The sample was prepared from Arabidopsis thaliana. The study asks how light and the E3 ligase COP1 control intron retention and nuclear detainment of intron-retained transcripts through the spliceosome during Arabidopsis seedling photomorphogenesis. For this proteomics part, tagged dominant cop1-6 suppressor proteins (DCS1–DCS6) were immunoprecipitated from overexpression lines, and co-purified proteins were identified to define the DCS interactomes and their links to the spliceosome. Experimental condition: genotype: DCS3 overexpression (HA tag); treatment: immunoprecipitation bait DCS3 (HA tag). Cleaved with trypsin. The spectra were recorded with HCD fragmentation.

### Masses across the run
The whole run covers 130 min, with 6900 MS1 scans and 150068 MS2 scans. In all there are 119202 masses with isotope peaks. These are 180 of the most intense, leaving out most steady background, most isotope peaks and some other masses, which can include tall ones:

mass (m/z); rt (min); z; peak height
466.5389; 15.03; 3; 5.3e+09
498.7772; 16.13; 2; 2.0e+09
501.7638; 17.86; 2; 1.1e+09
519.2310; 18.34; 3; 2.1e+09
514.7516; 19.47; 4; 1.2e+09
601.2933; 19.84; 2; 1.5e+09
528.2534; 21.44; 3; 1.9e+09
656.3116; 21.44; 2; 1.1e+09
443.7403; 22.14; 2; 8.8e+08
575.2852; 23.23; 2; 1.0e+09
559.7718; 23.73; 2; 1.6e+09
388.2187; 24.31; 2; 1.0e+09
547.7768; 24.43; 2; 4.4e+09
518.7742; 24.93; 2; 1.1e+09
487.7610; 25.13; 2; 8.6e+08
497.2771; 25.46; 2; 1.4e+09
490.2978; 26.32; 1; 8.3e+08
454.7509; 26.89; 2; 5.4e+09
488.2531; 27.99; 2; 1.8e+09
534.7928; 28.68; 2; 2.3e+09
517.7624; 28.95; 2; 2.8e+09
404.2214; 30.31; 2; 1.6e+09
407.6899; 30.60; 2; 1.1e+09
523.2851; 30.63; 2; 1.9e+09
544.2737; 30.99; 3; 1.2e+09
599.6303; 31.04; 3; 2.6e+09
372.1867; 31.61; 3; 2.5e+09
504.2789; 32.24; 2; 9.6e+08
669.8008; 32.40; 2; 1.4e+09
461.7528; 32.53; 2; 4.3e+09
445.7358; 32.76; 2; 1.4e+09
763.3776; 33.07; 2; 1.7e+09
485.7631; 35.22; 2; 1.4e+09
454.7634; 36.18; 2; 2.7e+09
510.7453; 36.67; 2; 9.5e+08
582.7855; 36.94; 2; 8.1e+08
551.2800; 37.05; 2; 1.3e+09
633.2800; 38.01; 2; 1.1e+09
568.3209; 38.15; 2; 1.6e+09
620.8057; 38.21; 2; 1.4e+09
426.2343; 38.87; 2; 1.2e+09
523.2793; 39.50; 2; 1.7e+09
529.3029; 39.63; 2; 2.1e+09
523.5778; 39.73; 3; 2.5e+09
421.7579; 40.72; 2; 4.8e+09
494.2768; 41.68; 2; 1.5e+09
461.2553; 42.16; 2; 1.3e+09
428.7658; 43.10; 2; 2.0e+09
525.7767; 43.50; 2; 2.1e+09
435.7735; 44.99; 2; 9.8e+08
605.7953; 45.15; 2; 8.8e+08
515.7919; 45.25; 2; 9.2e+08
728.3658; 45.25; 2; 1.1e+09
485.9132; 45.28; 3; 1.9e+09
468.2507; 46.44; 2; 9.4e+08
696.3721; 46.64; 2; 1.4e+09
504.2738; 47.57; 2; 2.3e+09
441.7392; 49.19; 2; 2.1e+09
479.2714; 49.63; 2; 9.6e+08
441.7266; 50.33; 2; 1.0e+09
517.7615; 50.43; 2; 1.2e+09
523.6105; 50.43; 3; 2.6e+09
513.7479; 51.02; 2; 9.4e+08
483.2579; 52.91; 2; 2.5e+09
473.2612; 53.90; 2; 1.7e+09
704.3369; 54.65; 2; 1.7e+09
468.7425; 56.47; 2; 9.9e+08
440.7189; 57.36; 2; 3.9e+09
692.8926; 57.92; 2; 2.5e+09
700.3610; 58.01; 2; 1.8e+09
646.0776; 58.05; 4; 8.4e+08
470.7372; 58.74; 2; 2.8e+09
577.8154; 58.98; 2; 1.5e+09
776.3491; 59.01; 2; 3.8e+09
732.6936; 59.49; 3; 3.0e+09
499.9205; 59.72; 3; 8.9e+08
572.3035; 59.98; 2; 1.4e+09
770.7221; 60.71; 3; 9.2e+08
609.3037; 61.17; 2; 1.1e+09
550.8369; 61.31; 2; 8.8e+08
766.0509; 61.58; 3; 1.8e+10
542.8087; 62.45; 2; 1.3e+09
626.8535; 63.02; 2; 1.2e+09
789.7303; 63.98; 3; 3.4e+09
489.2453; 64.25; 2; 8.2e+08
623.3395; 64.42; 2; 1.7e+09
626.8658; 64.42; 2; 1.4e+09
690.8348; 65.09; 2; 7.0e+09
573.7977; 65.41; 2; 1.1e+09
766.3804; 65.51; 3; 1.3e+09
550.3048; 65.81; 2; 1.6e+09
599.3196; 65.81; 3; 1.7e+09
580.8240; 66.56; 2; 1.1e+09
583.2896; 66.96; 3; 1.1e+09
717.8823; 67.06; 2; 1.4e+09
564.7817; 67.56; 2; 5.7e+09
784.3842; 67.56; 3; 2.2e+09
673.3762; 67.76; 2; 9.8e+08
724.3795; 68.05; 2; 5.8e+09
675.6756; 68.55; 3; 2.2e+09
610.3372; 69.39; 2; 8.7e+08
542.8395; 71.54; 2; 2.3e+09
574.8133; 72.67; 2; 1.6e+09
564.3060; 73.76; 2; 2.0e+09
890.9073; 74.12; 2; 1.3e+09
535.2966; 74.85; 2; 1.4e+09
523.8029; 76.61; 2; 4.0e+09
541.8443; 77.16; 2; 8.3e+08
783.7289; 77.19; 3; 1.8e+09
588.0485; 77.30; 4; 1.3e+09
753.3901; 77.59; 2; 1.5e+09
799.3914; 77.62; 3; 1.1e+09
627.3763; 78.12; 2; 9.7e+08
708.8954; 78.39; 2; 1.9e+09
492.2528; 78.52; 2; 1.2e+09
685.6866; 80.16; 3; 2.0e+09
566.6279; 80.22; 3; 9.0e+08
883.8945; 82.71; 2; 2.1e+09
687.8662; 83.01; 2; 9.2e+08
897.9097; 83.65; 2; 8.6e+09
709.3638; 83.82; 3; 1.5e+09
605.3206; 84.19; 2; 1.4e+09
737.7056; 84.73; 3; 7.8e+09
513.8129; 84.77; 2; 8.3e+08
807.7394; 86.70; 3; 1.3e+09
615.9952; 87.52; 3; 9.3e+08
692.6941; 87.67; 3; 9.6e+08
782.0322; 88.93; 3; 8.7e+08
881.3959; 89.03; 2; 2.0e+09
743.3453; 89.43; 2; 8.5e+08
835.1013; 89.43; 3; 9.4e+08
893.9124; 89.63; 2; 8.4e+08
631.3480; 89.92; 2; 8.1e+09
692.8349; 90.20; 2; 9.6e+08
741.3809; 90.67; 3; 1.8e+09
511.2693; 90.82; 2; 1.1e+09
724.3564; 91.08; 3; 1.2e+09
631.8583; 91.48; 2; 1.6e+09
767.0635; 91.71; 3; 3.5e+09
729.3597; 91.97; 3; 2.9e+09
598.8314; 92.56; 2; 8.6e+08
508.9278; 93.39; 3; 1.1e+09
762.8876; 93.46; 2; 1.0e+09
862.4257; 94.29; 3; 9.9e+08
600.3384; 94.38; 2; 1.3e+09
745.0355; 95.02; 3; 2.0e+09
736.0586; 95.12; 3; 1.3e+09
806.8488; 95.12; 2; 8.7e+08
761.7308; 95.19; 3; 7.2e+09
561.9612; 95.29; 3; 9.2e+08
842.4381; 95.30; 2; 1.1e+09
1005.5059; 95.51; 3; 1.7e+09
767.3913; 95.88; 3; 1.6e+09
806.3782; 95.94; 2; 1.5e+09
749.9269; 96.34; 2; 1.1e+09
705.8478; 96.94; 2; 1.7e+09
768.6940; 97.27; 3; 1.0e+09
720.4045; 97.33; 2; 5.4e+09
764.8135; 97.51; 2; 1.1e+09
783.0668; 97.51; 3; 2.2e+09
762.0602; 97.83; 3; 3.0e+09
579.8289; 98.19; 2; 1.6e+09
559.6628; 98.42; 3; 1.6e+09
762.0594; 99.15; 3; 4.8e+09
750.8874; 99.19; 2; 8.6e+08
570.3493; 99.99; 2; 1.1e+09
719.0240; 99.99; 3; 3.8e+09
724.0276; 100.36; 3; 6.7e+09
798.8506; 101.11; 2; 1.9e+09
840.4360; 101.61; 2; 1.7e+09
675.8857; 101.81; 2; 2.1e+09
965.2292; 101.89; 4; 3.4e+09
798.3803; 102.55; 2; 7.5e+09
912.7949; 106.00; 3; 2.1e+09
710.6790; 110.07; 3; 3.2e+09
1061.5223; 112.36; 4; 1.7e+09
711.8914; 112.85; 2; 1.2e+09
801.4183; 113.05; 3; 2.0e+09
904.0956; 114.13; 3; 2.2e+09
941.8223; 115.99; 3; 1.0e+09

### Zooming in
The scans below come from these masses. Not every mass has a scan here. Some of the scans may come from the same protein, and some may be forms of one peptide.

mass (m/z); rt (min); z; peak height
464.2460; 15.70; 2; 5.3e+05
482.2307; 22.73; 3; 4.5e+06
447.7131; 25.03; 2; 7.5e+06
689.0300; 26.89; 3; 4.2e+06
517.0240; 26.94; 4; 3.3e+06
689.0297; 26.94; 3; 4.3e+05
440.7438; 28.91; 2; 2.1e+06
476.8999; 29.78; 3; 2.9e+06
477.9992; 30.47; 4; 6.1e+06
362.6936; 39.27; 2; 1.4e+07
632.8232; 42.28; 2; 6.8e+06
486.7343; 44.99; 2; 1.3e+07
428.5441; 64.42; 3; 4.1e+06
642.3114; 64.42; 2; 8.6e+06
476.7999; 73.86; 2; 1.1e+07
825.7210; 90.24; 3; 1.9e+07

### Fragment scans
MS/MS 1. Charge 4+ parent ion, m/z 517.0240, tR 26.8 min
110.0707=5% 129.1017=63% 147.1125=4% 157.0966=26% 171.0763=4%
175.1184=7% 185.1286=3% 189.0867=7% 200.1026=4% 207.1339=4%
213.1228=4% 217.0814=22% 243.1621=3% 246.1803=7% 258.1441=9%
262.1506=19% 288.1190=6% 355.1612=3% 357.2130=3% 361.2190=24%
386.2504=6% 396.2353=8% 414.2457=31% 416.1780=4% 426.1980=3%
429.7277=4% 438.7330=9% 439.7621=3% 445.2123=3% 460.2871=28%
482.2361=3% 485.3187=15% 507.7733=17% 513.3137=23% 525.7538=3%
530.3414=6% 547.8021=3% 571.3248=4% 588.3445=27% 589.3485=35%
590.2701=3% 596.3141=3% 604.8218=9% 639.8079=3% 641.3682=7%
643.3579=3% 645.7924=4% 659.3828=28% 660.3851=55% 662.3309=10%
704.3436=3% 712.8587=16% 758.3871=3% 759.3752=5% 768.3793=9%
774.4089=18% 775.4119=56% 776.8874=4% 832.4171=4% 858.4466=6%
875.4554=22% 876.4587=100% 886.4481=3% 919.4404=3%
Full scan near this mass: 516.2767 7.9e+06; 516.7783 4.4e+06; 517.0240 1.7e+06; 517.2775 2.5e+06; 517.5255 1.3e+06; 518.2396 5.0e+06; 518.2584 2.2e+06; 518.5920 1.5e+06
Interpretation: RLGSVQTDNTDRPIHEVK
How sure: 99%
Ion assignments: immonium H (110.0707), y(1)-H2O (129.1017), y(1) (147.1125), y(2) (246.1803), y(3)-H2O (357.2130), a(4) (386.2504), b(4)-H2O (396.2353), b(4) (414.2457), y(7)++ (439.7621), a(5) (485.3187), b(5) (513.3137), y(9)++ (547.8021), y(10)-NH3++ (596.3141), y(10)++ (604.8218), b(6) (641.3682), y(11)++ (662.3309), y(12)-NH3++ (704.3436), y(12)++ (712.8587), y(13)-NH3++ (768.3793), y(13)++ (776.8874)

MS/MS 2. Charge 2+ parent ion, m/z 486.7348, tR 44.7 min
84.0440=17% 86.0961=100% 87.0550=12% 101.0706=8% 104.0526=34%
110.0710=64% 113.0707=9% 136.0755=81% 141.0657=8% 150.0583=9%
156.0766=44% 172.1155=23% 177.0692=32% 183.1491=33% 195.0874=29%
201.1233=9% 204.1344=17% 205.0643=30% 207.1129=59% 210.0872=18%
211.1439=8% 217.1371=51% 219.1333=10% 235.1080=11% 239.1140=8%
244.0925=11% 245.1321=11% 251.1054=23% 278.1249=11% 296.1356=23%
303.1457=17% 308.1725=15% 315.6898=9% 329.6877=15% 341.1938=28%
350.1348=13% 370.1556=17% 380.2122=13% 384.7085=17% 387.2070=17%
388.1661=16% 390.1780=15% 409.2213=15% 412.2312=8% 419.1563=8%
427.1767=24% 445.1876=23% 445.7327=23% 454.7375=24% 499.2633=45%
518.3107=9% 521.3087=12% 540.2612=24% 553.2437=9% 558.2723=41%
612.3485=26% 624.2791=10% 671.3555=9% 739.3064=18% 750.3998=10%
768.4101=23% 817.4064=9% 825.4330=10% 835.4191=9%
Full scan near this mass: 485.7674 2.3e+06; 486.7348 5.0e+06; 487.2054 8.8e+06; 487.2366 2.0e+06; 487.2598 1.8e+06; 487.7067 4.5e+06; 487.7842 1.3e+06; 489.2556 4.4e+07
Interpretation: M[+15.9949]GPILGHTM
How sure: 99%
Ion assignments: immonium L/I (86.0961), immonium M (104.0526), immonium H (110.0710), b(2)-CH4SO (141.0657), y(1) (150.0583), a(2) (177.0692), b(2) (205.0643), y(2) (251.1054), internal GHT-H2O (278.1249), internal GHT (296.1356), internal LGH (308.1725), y(3)-H2O (370.1556), y(7)++ (384.7085), y(3) (388.1661), internal LGHT (409.2213), y(4)-H2O (427.1767), y(4) (445.1876), prec-CH4SO++ (454.7375), internal PILGH (518.3107), b(6)-CH4SO (521.3087), y(5)-H2O (540.2612), y(5) (558.2723), y(6) (671.3555), y(7)-H2O (750.3998), y(7) (768.4101), y(8) (825.4330)

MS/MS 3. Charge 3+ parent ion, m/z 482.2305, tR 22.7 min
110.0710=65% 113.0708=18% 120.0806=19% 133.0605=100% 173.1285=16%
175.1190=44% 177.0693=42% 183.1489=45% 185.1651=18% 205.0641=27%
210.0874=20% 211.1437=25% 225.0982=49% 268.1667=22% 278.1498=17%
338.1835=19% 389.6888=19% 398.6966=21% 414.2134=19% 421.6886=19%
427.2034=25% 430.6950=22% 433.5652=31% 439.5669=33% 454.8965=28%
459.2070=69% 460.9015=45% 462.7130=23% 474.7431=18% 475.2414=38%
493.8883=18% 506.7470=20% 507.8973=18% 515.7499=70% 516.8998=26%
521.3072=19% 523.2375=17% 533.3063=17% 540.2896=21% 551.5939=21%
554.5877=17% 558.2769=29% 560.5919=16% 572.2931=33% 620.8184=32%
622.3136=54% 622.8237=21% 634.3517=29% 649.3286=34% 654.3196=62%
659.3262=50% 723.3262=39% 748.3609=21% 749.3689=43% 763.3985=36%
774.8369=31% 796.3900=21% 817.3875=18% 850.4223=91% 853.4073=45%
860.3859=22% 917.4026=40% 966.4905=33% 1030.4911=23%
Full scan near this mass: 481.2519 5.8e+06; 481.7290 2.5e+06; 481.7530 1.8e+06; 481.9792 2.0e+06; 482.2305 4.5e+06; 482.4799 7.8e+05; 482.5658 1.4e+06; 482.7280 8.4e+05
Compared with scan 2, this peptide measures about 472.21 Da heavier. Recurring here: scan 2's b(2). Shifted by that mass, divided by the ion's charge: that scan's y(2) to 723.3262 (y(5) here), y(3) to 860.3859 (y(6) here), y(4) to 917.4026 (y(7) here), y(5) to 1030.4911 (y(8) here), y(7)++ to 620.8184 (y(10)++ here).
Interpretation: M[+15.9949]GPILGHTM[+15.9949]HYR
How sure: 99%
Ion assignments: immonium H (110.0710), y(1) (175.1190), a(2) (177.0693), b(2) (205.0641), internal GPI (268.1667), y(2) (338.1835), y(6)-CH4SO++ (398.6966), y(10)+++ (414.2134), y(6)-H2O++ (421.6886), y(6)++ (430.6950), y(7)++ (459.2070), prec-CH4SO+++ (460.9015), y(3) (475.2414), y(8)-H2O++ (506.7470), y(8)++ (515.7499), b(6)-CH4SO (521.3072), y(9)-CH4SO++ (540.2896), y(4)-CH4SO (558.2769), y(9)++ (572.2931), y(10)++ (620.8184), y(11)++ (649.3286), y(5)-CH4SO (659.3262), y(5) (723.3262), y(6)-CH4SO (796.3900), y(7)-CH4SO (853.4073), y(6) (860.3859), y(7) (917.4026), y(8)-CH4SO (966.4905), y(8) (1030.4911)

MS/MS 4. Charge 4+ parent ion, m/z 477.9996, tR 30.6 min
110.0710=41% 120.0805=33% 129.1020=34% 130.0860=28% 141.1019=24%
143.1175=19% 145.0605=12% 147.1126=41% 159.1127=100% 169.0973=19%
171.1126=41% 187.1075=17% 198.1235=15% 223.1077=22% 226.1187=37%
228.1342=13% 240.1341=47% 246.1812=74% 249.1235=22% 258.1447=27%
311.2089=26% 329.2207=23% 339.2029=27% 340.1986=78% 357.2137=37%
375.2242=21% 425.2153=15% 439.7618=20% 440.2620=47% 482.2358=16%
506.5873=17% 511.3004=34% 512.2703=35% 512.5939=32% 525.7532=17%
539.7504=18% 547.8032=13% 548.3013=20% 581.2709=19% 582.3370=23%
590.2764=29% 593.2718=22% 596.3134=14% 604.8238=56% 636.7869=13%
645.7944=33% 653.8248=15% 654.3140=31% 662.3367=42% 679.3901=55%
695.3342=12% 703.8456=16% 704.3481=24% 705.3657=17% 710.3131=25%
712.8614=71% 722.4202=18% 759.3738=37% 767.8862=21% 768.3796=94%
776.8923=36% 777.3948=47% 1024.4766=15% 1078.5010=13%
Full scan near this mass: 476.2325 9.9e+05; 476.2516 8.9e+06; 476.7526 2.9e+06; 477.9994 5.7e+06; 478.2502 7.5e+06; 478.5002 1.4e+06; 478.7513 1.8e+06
Relative to scan 1, the neutral mass is about 156.10 Da lighter. The peaks in common include scan 1's y(1), y(2), y(7)++, y(9)++, y(10)++, y(11)++, y(12)++ and y(13)++. Moved by the same mass: scan 1's b(4) to 258.1447 (b(3) here), b(5) to 357.2137 (b(4) here).
Interpretation: LGSVQTDNTDRPIHEVK
How sure: 99%
Ion assignments: immonium H (110.0710), y(1)-H2O (129.1020), y(1)-NH3 (130.0860), a(2) (143.1175), internal GS (145.0605), y(1) (147.1126), internal SV-CO (159.1127), internal SV-H2O (169.0973), b(2) (171.1126), internal SV (187.1075), internal VQ (228.1342), b(3)-H2O (240.1341), y(2) (246.1812), b(3) (258.1447), a(4) (329.2207), b(4)-H2O (339.2029), b(4) (357.2137), y(3) (375.2242), y(7)++ (439.7618), y(9)++ (547.8032), y(10)-NH3++ (596.3134), y(10)++ (604.8238), y(11)-NH3++ (653.8248), y(11)++ (662.3367), y(12)-NH3++ (704.3481), y(12)++ (712.8614), y(6) (722.4202), b(14)-NH3++ (759.3738), b(14)++ (767.8862), y(13)-NH3++ (768.3796), y(13)++ (776.8923), y(13)++ isotope (777.3948)
Looks chimeric with: FEPAAPPAR (2+, m/z 478.25): y(4) (440.2620), y(5) (511.3004), y(6) (582.3370), y(7) (679.3901)

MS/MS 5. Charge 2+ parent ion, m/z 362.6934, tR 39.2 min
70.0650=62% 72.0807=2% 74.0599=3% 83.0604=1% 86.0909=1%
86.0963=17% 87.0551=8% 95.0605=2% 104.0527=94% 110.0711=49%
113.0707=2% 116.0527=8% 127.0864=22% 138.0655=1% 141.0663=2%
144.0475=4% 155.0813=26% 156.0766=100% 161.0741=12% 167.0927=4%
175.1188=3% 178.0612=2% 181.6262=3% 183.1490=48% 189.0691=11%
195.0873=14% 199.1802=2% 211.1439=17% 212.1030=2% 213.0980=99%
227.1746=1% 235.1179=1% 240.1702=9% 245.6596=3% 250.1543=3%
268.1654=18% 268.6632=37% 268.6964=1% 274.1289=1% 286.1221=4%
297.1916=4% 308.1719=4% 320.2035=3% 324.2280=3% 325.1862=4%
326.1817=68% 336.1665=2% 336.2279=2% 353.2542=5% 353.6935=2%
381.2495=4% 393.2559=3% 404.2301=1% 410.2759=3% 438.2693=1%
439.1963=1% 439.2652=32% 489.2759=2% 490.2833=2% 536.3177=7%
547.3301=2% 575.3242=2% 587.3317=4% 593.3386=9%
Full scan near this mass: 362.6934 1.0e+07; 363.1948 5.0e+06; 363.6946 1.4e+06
Interpretation: MGPILGH
How sure: 99%
Ion assignments: immonium P (70.0650), immonium L/I (86.0963), immonium M (104.0527), immonium H (110.0711), internal GP-CO (127.0864), y(1)-H2O (138.0655), internal GP (155.0813), y(1) (156.0766), a(2) (161.0741), internal PI-CO (183.1490), b(2) (189.0691), y(2)-H2O (195.0873), internal IL-CO (199.1802), internal PI (211.1439), y(2) (213.0980), internal IL (227.1746), internal GPI (268.1654), y(5)++ (268.6632), b(3) (286.1221), y(3)-H2O (308.1719), internal PIL (324.2280), y(3) (326.1817), internal GPIL (381.2495), y(4) (439.2652), y(5) (536.3177), y(6) (593.3386)

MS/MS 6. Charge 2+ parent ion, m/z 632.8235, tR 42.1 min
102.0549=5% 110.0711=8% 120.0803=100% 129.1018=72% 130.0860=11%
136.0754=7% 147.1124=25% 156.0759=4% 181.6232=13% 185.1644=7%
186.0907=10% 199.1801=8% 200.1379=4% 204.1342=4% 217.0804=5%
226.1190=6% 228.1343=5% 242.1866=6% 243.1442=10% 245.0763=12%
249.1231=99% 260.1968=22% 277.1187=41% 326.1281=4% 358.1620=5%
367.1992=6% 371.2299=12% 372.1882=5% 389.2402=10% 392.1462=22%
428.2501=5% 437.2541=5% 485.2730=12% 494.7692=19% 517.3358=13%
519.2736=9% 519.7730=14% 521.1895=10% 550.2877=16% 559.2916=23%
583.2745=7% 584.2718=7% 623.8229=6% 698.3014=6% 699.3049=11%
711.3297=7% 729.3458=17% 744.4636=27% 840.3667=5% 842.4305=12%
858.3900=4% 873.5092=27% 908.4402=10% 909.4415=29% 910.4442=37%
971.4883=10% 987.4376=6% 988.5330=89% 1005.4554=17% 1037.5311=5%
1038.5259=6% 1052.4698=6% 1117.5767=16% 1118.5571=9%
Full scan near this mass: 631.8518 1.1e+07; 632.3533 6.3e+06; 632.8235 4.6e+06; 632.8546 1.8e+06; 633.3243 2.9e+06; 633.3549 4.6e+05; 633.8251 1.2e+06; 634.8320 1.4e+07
Interpretation: FEDEINKELK
How sure: 99%
Ion assignments: immonium E (102.0549), immonium F (120.0803), y(1)-H2O (129.1018), y(1)-NH3 (130.0860), y(1) (147.1124), internal IN-CO (200.1379), internal ED-CO (217.0804), internal IN (228.1343), y(2)-H2O (242.1866), internal NK (243.1442), internal ED (245.0763), a(2) (249.1231), y(2) (260.1968), b(2) (277.1187), internal DEI (358.1620), y(3)-H2O (371.2299), internal NKE (372.1882), y(3) (389.2402), b(3) (392.1462), y(7)-H2O++ (428.2501), y(7)++ (437.2541), internal EINK (485.2730), y(8)++ (494.7692), y(4) (517.3358), b(4) (521.1895), y(9)-H2O++ (550.2877), y(9)++ (559.2916), prec-H2O++ (623.8229), y(6) (744.4636), y(7) (873.5092), b(8)-H2O (987.4376), y(8) (988.5330), b(8) (1005.4554), y(9) (1117.5767)

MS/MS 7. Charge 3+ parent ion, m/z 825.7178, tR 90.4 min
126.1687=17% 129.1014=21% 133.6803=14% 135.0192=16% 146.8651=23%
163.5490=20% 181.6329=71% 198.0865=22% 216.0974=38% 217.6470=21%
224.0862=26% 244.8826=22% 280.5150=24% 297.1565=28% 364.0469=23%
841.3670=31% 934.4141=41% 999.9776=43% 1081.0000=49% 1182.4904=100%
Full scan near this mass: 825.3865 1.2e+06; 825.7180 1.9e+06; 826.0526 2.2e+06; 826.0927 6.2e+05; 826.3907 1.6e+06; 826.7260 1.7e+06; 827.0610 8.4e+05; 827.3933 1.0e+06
Interpretation: unknown

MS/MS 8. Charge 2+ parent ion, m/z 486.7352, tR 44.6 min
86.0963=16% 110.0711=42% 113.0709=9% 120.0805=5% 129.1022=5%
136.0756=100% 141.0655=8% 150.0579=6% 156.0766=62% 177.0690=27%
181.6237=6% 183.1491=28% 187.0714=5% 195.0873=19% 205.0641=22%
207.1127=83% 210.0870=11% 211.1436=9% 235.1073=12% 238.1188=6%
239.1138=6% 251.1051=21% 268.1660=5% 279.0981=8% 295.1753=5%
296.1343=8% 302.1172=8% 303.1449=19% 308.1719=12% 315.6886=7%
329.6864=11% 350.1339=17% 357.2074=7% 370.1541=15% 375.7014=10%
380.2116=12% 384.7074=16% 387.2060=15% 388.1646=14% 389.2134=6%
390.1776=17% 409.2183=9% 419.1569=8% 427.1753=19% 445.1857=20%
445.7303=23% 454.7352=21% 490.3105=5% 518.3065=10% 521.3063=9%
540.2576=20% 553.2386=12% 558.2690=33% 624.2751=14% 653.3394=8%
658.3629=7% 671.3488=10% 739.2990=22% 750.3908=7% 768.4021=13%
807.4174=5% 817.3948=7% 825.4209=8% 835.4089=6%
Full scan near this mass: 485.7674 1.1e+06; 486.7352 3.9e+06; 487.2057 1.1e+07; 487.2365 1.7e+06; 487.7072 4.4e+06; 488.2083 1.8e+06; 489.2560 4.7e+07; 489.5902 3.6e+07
Same precursor as scan 2 and at about the same time. Recurring here: scan 2's y(2), y(3), y(4), y(5), y(6), y(7), y(7)++ and y(8).
Interpretation: M[+15.9949]GPILGHTM
How sure: 99%
Ion assignments: immonium L/I (86.0963), immonium H (110.0711), b(2)-CH4SO (141.0655), y(1) (150.0579), a(2) (177.0690), b(2) (205.0641), b(3)-CH4SO (238.1188), y(2) (251.1051), internal GPI (268.1660), internal GHT (296.1343), b(3) (302.1172), internal LGH (308.1719), y(3)-H2O (370.1541), y(7)-H2O++ (375.7014), y(7)++ (384.7074), y(3) (388.1646), internal LGHT (409.2183), y(4)-H2O (427.1753), y(4) (445.1857), prec-CH4SO++ (454.7352), internal PILGH (518.3065), b(6)-CH4SO (521.3063), y(5)-H2O (540.2576), y(5) (558.2690), y(6)-H2O (653.3394), b(7)-CH4SO (658.3629), y(6) (671.3488), y(7)-H2O (750.3908), y(7) (768.4021), y(8)-H2O (807.4174), y(8) (825.4209)

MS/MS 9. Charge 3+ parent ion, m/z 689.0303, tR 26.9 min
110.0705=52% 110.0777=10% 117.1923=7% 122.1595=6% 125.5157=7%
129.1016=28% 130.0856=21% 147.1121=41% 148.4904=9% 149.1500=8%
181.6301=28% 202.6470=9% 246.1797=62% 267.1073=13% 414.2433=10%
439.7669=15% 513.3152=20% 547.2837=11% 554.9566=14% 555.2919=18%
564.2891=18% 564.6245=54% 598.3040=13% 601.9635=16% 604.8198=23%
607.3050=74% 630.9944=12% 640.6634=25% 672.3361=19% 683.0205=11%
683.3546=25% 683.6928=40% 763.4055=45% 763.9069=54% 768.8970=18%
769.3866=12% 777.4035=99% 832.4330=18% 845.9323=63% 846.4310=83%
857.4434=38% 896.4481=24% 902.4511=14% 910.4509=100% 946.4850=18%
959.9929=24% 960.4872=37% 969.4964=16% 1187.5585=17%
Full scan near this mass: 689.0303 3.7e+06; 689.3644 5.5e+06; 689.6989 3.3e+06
Same neutral mass as scan 1, in a different charge state and at about the same time. Shared peaks include that scan's b(4), b(5), y(1), y(2), y(7)++ and y(10)++.
Interpretation: RLGSVQTDNTDRPIHEVK
How sure: 99%
Ion assignments: immonium H (110.0705), y(1)-H2O (129.1016), y(1)-NH3 (130.0856), y(1) (147.1121), y(2) (246.1797), internal HE (267.1073), b(4) (414.2433), y(7)++ (439.7669), b(5) (513.3152), y(10)++ (604.8198), b(12)++ (672.3361), prec-H2O+++ (683.0205), prec-NH3+++ (683.3546), prec-NH3+++ isotope (683.6928), b(14)-NH3++ (768.8970), b(14)++ (777.4035), b(15)++ (845.9323), b(15)++ isotope (846.4310), b(8) (857.4434), b(16)++ (910.4509), y(17)-NH3++ (946.4850), b(17)++ (959.9929), b(17)++ isotope (960.4872), b(11) (1187.5585)

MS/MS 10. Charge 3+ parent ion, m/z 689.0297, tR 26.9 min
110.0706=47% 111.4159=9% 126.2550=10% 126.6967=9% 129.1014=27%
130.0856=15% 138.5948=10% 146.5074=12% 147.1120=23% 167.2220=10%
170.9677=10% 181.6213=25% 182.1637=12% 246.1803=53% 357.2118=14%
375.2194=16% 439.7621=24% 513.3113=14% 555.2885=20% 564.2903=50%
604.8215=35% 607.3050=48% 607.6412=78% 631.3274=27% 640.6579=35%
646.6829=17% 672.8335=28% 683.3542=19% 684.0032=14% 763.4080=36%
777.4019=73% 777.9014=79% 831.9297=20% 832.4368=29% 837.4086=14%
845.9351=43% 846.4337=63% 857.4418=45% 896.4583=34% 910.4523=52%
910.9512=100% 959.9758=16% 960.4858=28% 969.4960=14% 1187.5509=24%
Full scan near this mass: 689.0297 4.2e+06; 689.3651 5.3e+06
Same neutral mass as scan 1, in a different charge state and at about the same time. Shared peaks include that scan's b(5), y(1), y(2), y(7)++ and y(10)++.
Interpretation: RLGSVQTDNTDRPIHEVK
How sure: 90%
Ion assignments: immonium H (110.0706), y(1)-H2O (129.1014), y(1)-NH3 (130.0856), y(1) (147.1120), y(2) (246.1803), y(3)-H2O (357.2118), y(3) (375.2194), y(7)++ (439.7621), b(5) (513.3113), y(10)++ (604.8215), prec-NH3+++ (683.3542), b(14)++ (777.4019), b(14)++ isotope (777.9014), b(15)-NH3++ (837.4086), b(15)++ (845.9351), b(15)++ isotope (846.4337), b(8) (857.4418), b(16)++ (910.4523), b(16)++ isotope (910.9512), b(17)++ (959.9758), b(17)++ isotope (960.4858), b(11) (1187.5509)

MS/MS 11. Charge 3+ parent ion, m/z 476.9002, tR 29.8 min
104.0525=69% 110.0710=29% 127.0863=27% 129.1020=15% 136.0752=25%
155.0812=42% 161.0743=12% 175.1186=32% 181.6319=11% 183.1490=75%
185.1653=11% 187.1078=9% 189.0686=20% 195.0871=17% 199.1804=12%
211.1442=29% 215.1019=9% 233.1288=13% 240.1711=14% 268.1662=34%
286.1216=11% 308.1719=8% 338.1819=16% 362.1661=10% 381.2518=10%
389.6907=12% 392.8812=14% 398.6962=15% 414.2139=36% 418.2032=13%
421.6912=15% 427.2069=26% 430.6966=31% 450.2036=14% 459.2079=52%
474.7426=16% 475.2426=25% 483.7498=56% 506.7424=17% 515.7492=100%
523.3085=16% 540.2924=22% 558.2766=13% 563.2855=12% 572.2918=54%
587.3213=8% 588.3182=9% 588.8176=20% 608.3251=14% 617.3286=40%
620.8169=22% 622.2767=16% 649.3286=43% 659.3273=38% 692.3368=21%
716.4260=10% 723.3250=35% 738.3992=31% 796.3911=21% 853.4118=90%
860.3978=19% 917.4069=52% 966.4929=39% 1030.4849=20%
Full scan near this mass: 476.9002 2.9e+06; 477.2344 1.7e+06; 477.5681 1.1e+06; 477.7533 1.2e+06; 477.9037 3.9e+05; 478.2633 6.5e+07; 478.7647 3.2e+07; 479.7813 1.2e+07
Relative to scan 3, this peptide measures about 15.99 Da lighter. Recurring here: scan 3's y(7), y(7)++, y(8), y(8)++, y(9)++, y(10)++, y(10)+++ and y(11)++. Moved by the same mass: scan 3's b(2) to 189.0686.
Interpretation: MGPILGHTM[+15.9949]HYR
How sure: 99%
Ion assignments: immonium M (104.0525), immonium H (110.0710), internal GP-CO (127.0863), immonium Y (136.0752), internal GP (155.0812), a(2) (161.0743), y(1) (175.1186), internal PI-CO (183.1490), b(2) (189.0686), internal GH (195.0871), internal PI (211.1442), internal GPI (268.1662), b(3) (286.1216), internal LGH (308.1719), y(2) (338.1819), y(5)++ (362.1661), internal GPIL (381.2518), y(6)-CH4SO++ (398.6962), y(10)+++ (414.2139), y(6)-H2O++ (421.6912), y(7)-CH4SO++ (427.2069), y(6)++ (430.6966), y(7)-H2O++ (450.2036), y(7)++ (459.2079), y(3) (475.2426), y(8)-CH4SO++ (483.7498), y(8)-H2O++ (506.7424), y(8)++ (515.7492), y(9)-CH4SO++ (540.2924), y(4)-CH4SO (558.2766), y(9)-H2O++ (563.2855), y(9)++ (572.2918), y(10)-CH4SO++ (588.8176), y(11)-CH4SO++ (617.3286), y(10)++ (620.8169), y(4) (622.2767), y(11)++ (649.3286), y(5)-CH4SO (659.3273), y(5) (723.3250), y(6)-CH4SO (796.3911), y(7)-CH4SO (853.4118), y(7) (917.4069), y(8)-CH4SO (966.4929), y(8) (1030.4849)

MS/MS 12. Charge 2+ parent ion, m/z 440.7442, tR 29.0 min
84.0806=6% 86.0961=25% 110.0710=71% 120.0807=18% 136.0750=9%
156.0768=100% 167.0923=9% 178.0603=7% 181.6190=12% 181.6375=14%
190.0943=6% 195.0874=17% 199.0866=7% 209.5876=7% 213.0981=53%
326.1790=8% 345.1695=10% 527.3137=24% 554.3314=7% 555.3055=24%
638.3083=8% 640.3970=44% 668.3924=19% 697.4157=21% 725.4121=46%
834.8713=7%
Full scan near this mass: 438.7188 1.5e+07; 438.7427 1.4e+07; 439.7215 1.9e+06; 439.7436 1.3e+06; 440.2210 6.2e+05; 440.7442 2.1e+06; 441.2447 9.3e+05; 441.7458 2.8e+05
Compared with scan 5, this peptide measures about 156.10 Da heavier. The peaks in common include that scan's y(1), y(2) and y(3). Moved by the same mass: scan 5's b(2) to 345.1695 (b(3) here).
Interpretation: RMGPILGH
How sure: 98%
Ion assignments: immonium L/I (86.0961), immonium H (110.0710), y(1) (156.0768), y(2)-H2O (195.0874), y(2) (213.0981), y(3) (326.1790), b(3) (345.1695), a(5) (527.3137), b(5) (555.3055), a(6) (640.3970), b(6) (668.3924), a(7) (697.4157), b(7) (725.4121)

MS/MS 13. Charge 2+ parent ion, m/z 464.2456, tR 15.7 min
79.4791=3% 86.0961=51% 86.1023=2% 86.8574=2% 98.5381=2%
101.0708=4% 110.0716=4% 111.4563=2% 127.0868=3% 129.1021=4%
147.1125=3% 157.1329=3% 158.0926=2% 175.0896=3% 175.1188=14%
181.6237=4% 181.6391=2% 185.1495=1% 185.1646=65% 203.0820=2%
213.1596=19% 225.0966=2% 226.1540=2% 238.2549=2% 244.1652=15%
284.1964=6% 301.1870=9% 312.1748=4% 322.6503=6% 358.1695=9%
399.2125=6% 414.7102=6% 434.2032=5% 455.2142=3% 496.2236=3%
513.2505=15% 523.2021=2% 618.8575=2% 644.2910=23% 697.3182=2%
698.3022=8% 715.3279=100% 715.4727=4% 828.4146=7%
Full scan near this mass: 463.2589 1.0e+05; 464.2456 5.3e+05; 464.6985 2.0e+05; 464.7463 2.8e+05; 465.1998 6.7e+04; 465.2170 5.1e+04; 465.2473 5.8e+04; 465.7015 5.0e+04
Interpretation: VIAMNSHR
How sure: 99%
Ion assignments: immonium L/I (86.0961), immonium H (110.0716), y(1)-NH3 (158.0926), y(1) (175.1188), a(2) (185.1646), b(2) (213.1596), internal SH (225.0966), b(3) (284.1964), y(2) (312.1748), y(5)++ (322.6503), y(6)++ (358.1695), y(3) (399.2125), y(7)++ (414.7102), y(4)-NH3 (496.2236), y(4) (513.2505), y(5) (644.2910), y(6)-H2O (697.3182), y(6)-NH3 (698.3022), y(6) (715.3279), y(7) (828.4146)

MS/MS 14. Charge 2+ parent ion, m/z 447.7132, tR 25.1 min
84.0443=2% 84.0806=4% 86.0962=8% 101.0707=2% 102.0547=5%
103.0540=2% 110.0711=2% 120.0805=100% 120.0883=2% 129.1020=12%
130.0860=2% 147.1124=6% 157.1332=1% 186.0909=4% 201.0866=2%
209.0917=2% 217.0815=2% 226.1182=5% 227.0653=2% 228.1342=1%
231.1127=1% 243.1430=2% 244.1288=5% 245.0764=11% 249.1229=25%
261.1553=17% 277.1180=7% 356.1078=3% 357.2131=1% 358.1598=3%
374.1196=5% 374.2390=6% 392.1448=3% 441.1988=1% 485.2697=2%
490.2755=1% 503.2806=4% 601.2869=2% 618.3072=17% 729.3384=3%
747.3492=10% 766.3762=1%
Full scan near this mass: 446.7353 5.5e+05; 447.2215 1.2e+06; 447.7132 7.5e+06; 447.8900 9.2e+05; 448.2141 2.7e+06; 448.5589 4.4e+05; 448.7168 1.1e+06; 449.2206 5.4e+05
Relative to scan 6, the neutral mass is about 370.22 Da lighter. Recurring here: that scan's b(2), b(3) and y(1). Shifted by that mass: that scan's y(6) to 374.2390 (y(3) here), y(7) to 503.2806 (y(4) here), y(8) to 618.3072 (y(5) here), y(9) to 747.3492 (y(6) here).
Interpretation: FEDEINK
How sure: 99%
Ion assignments: immonium E-H2O (84.0443), immonium K-NH3 (84.0806), immonium L/I (86.0962), immonium E (102.0547), immonium F (120.0805), y(1)-H2O (129.1020), y(1)-NH3 (130.0860), y(1) (147.1124), internal ED-CO (217.0815), internal ED-H2O (227.0653), internal IN (228.1342), y(2)-H2O (243.1430), y(2)-NH3 (244.1288), internal ED (245.0764), a(2) (249.1229), y(2) (261.1553), b(2) (277.1180), internal EDE-H2O (356.1078), y(3)-NH3 (357.2131), internal DEI (358.1598), internal EDE (374.1196), y(3) (374.2390), b(3) (392.1448), y(4)-H2O (485.2697), y(4) (503.2806), y(5)-NH3 (601.2869), y(5) (618.3072), y(6)-H2O (729.3384), y(6) (747.3492)

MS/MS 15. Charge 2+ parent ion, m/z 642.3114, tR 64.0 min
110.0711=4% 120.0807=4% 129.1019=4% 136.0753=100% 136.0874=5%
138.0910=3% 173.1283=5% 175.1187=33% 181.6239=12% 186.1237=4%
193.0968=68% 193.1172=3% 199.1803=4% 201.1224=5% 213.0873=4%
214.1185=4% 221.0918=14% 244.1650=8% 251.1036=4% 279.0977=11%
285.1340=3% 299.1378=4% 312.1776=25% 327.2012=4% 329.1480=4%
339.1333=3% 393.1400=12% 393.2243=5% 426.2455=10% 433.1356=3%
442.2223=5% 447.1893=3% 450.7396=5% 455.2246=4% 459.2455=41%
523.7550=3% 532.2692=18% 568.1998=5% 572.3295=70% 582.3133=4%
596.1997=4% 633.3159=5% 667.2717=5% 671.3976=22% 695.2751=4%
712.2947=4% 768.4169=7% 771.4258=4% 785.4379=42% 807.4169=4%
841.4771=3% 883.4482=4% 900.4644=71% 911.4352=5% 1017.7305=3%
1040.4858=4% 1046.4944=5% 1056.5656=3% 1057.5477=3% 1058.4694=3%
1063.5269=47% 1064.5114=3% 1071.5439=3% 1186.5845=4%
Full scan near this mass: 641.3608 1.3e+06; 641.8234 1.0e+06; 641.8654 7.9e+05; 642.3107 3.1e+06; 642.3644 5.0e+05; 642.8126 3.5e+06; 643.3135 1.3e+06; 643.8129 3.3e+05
Interpretation: GYYDNVLFHR
How sure: 99%
Ion assignments: immonium H (110.0711), immonium F (120.0807), immonium Y (136.0753), y(1) (175.1187), internal NV-CO (186.1237), a(2) (193.0968), internal NV (214.1185), b(2) (221.0918), internal YD-CO (251.1036), internal YD (279.0977), internal FH (285.1340), y(2) (312.1776), internal NVL (327.2012), internal DNV (329.1480), internal YDN (393.1400), y(6)++ (393.2243), y(3)-NH3 (442.2223), y(7)++ (450.7396), y(3) (459.2455), y(8)-NH3++ (523.7550), y(8)++ (532.2692), y(4) (572.3295), b(5)-NH3 (596.1997), y(5) (671.3976), b(6) (712.2947), y(6)-NH3 (768.4169), y(6) (785.4379), y(7)-NH3 (883.4482), y(7) (900.4644), y(8)-NH3 (1046.4944), y(8) (1063.5269)

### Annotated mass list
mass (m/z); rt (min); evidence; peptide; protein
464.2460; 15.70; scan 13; VIAMNSHR; rpl23-A
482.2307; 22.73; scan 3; M[+15.9949]GPILGHTM[+15.9949]HYR; rpl23-A
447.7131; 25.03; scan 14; FEDEINK; CYP18-2
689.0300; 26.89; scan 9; RLGSVQTDNTDRPIHEVK; CYP18-2
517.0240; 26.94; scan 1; RLGSVQTDNTDRPIHEVK; CYP18-2
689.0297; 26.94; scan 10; RLGSVQTDNTDRPIHEVK; CYP18-2
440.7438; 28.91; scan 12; RMGPILGH; rpl23-A
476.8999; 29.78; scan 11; MGPILGHTM[+15.9949]HYR; rpl23-A
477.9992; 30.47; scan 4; LGSVQTDNTDRPIHEVK; CYP18-2
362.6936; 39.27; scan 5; MGPILGH; rpl23-A
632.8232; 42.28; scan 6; FEDEINKELK; CYP18-2
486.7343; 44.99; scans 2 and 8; M[+15.9949]GPILGHTM; rpl23-A
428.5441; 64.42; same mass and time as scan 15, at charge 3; GYYDNVLFHR; CYP18-2
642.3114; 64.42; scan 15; GYYDNVLFHR; CYP18-2
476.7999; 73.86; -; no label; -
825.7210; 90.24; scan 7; no label; -

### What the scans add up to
- Scans 1, 4, 6, 9, 10, 14 and 15: 5 peptides of Peptidyl-prolyl cis-trans isomerase CYP18-2 (CYP18-2, Q9SIH1). These scans cover residues 44-53, 80-89 and 139-156 of its 164 residues.
- Scans 2, 3, 5, 8, 11, 12 and 13: 5 peptides of Large ribosomal subunit protein uL23cz/uL23cy (rpl23-A, P61845). These scans cover residues 47-54 and 61-73 of its 93 residues.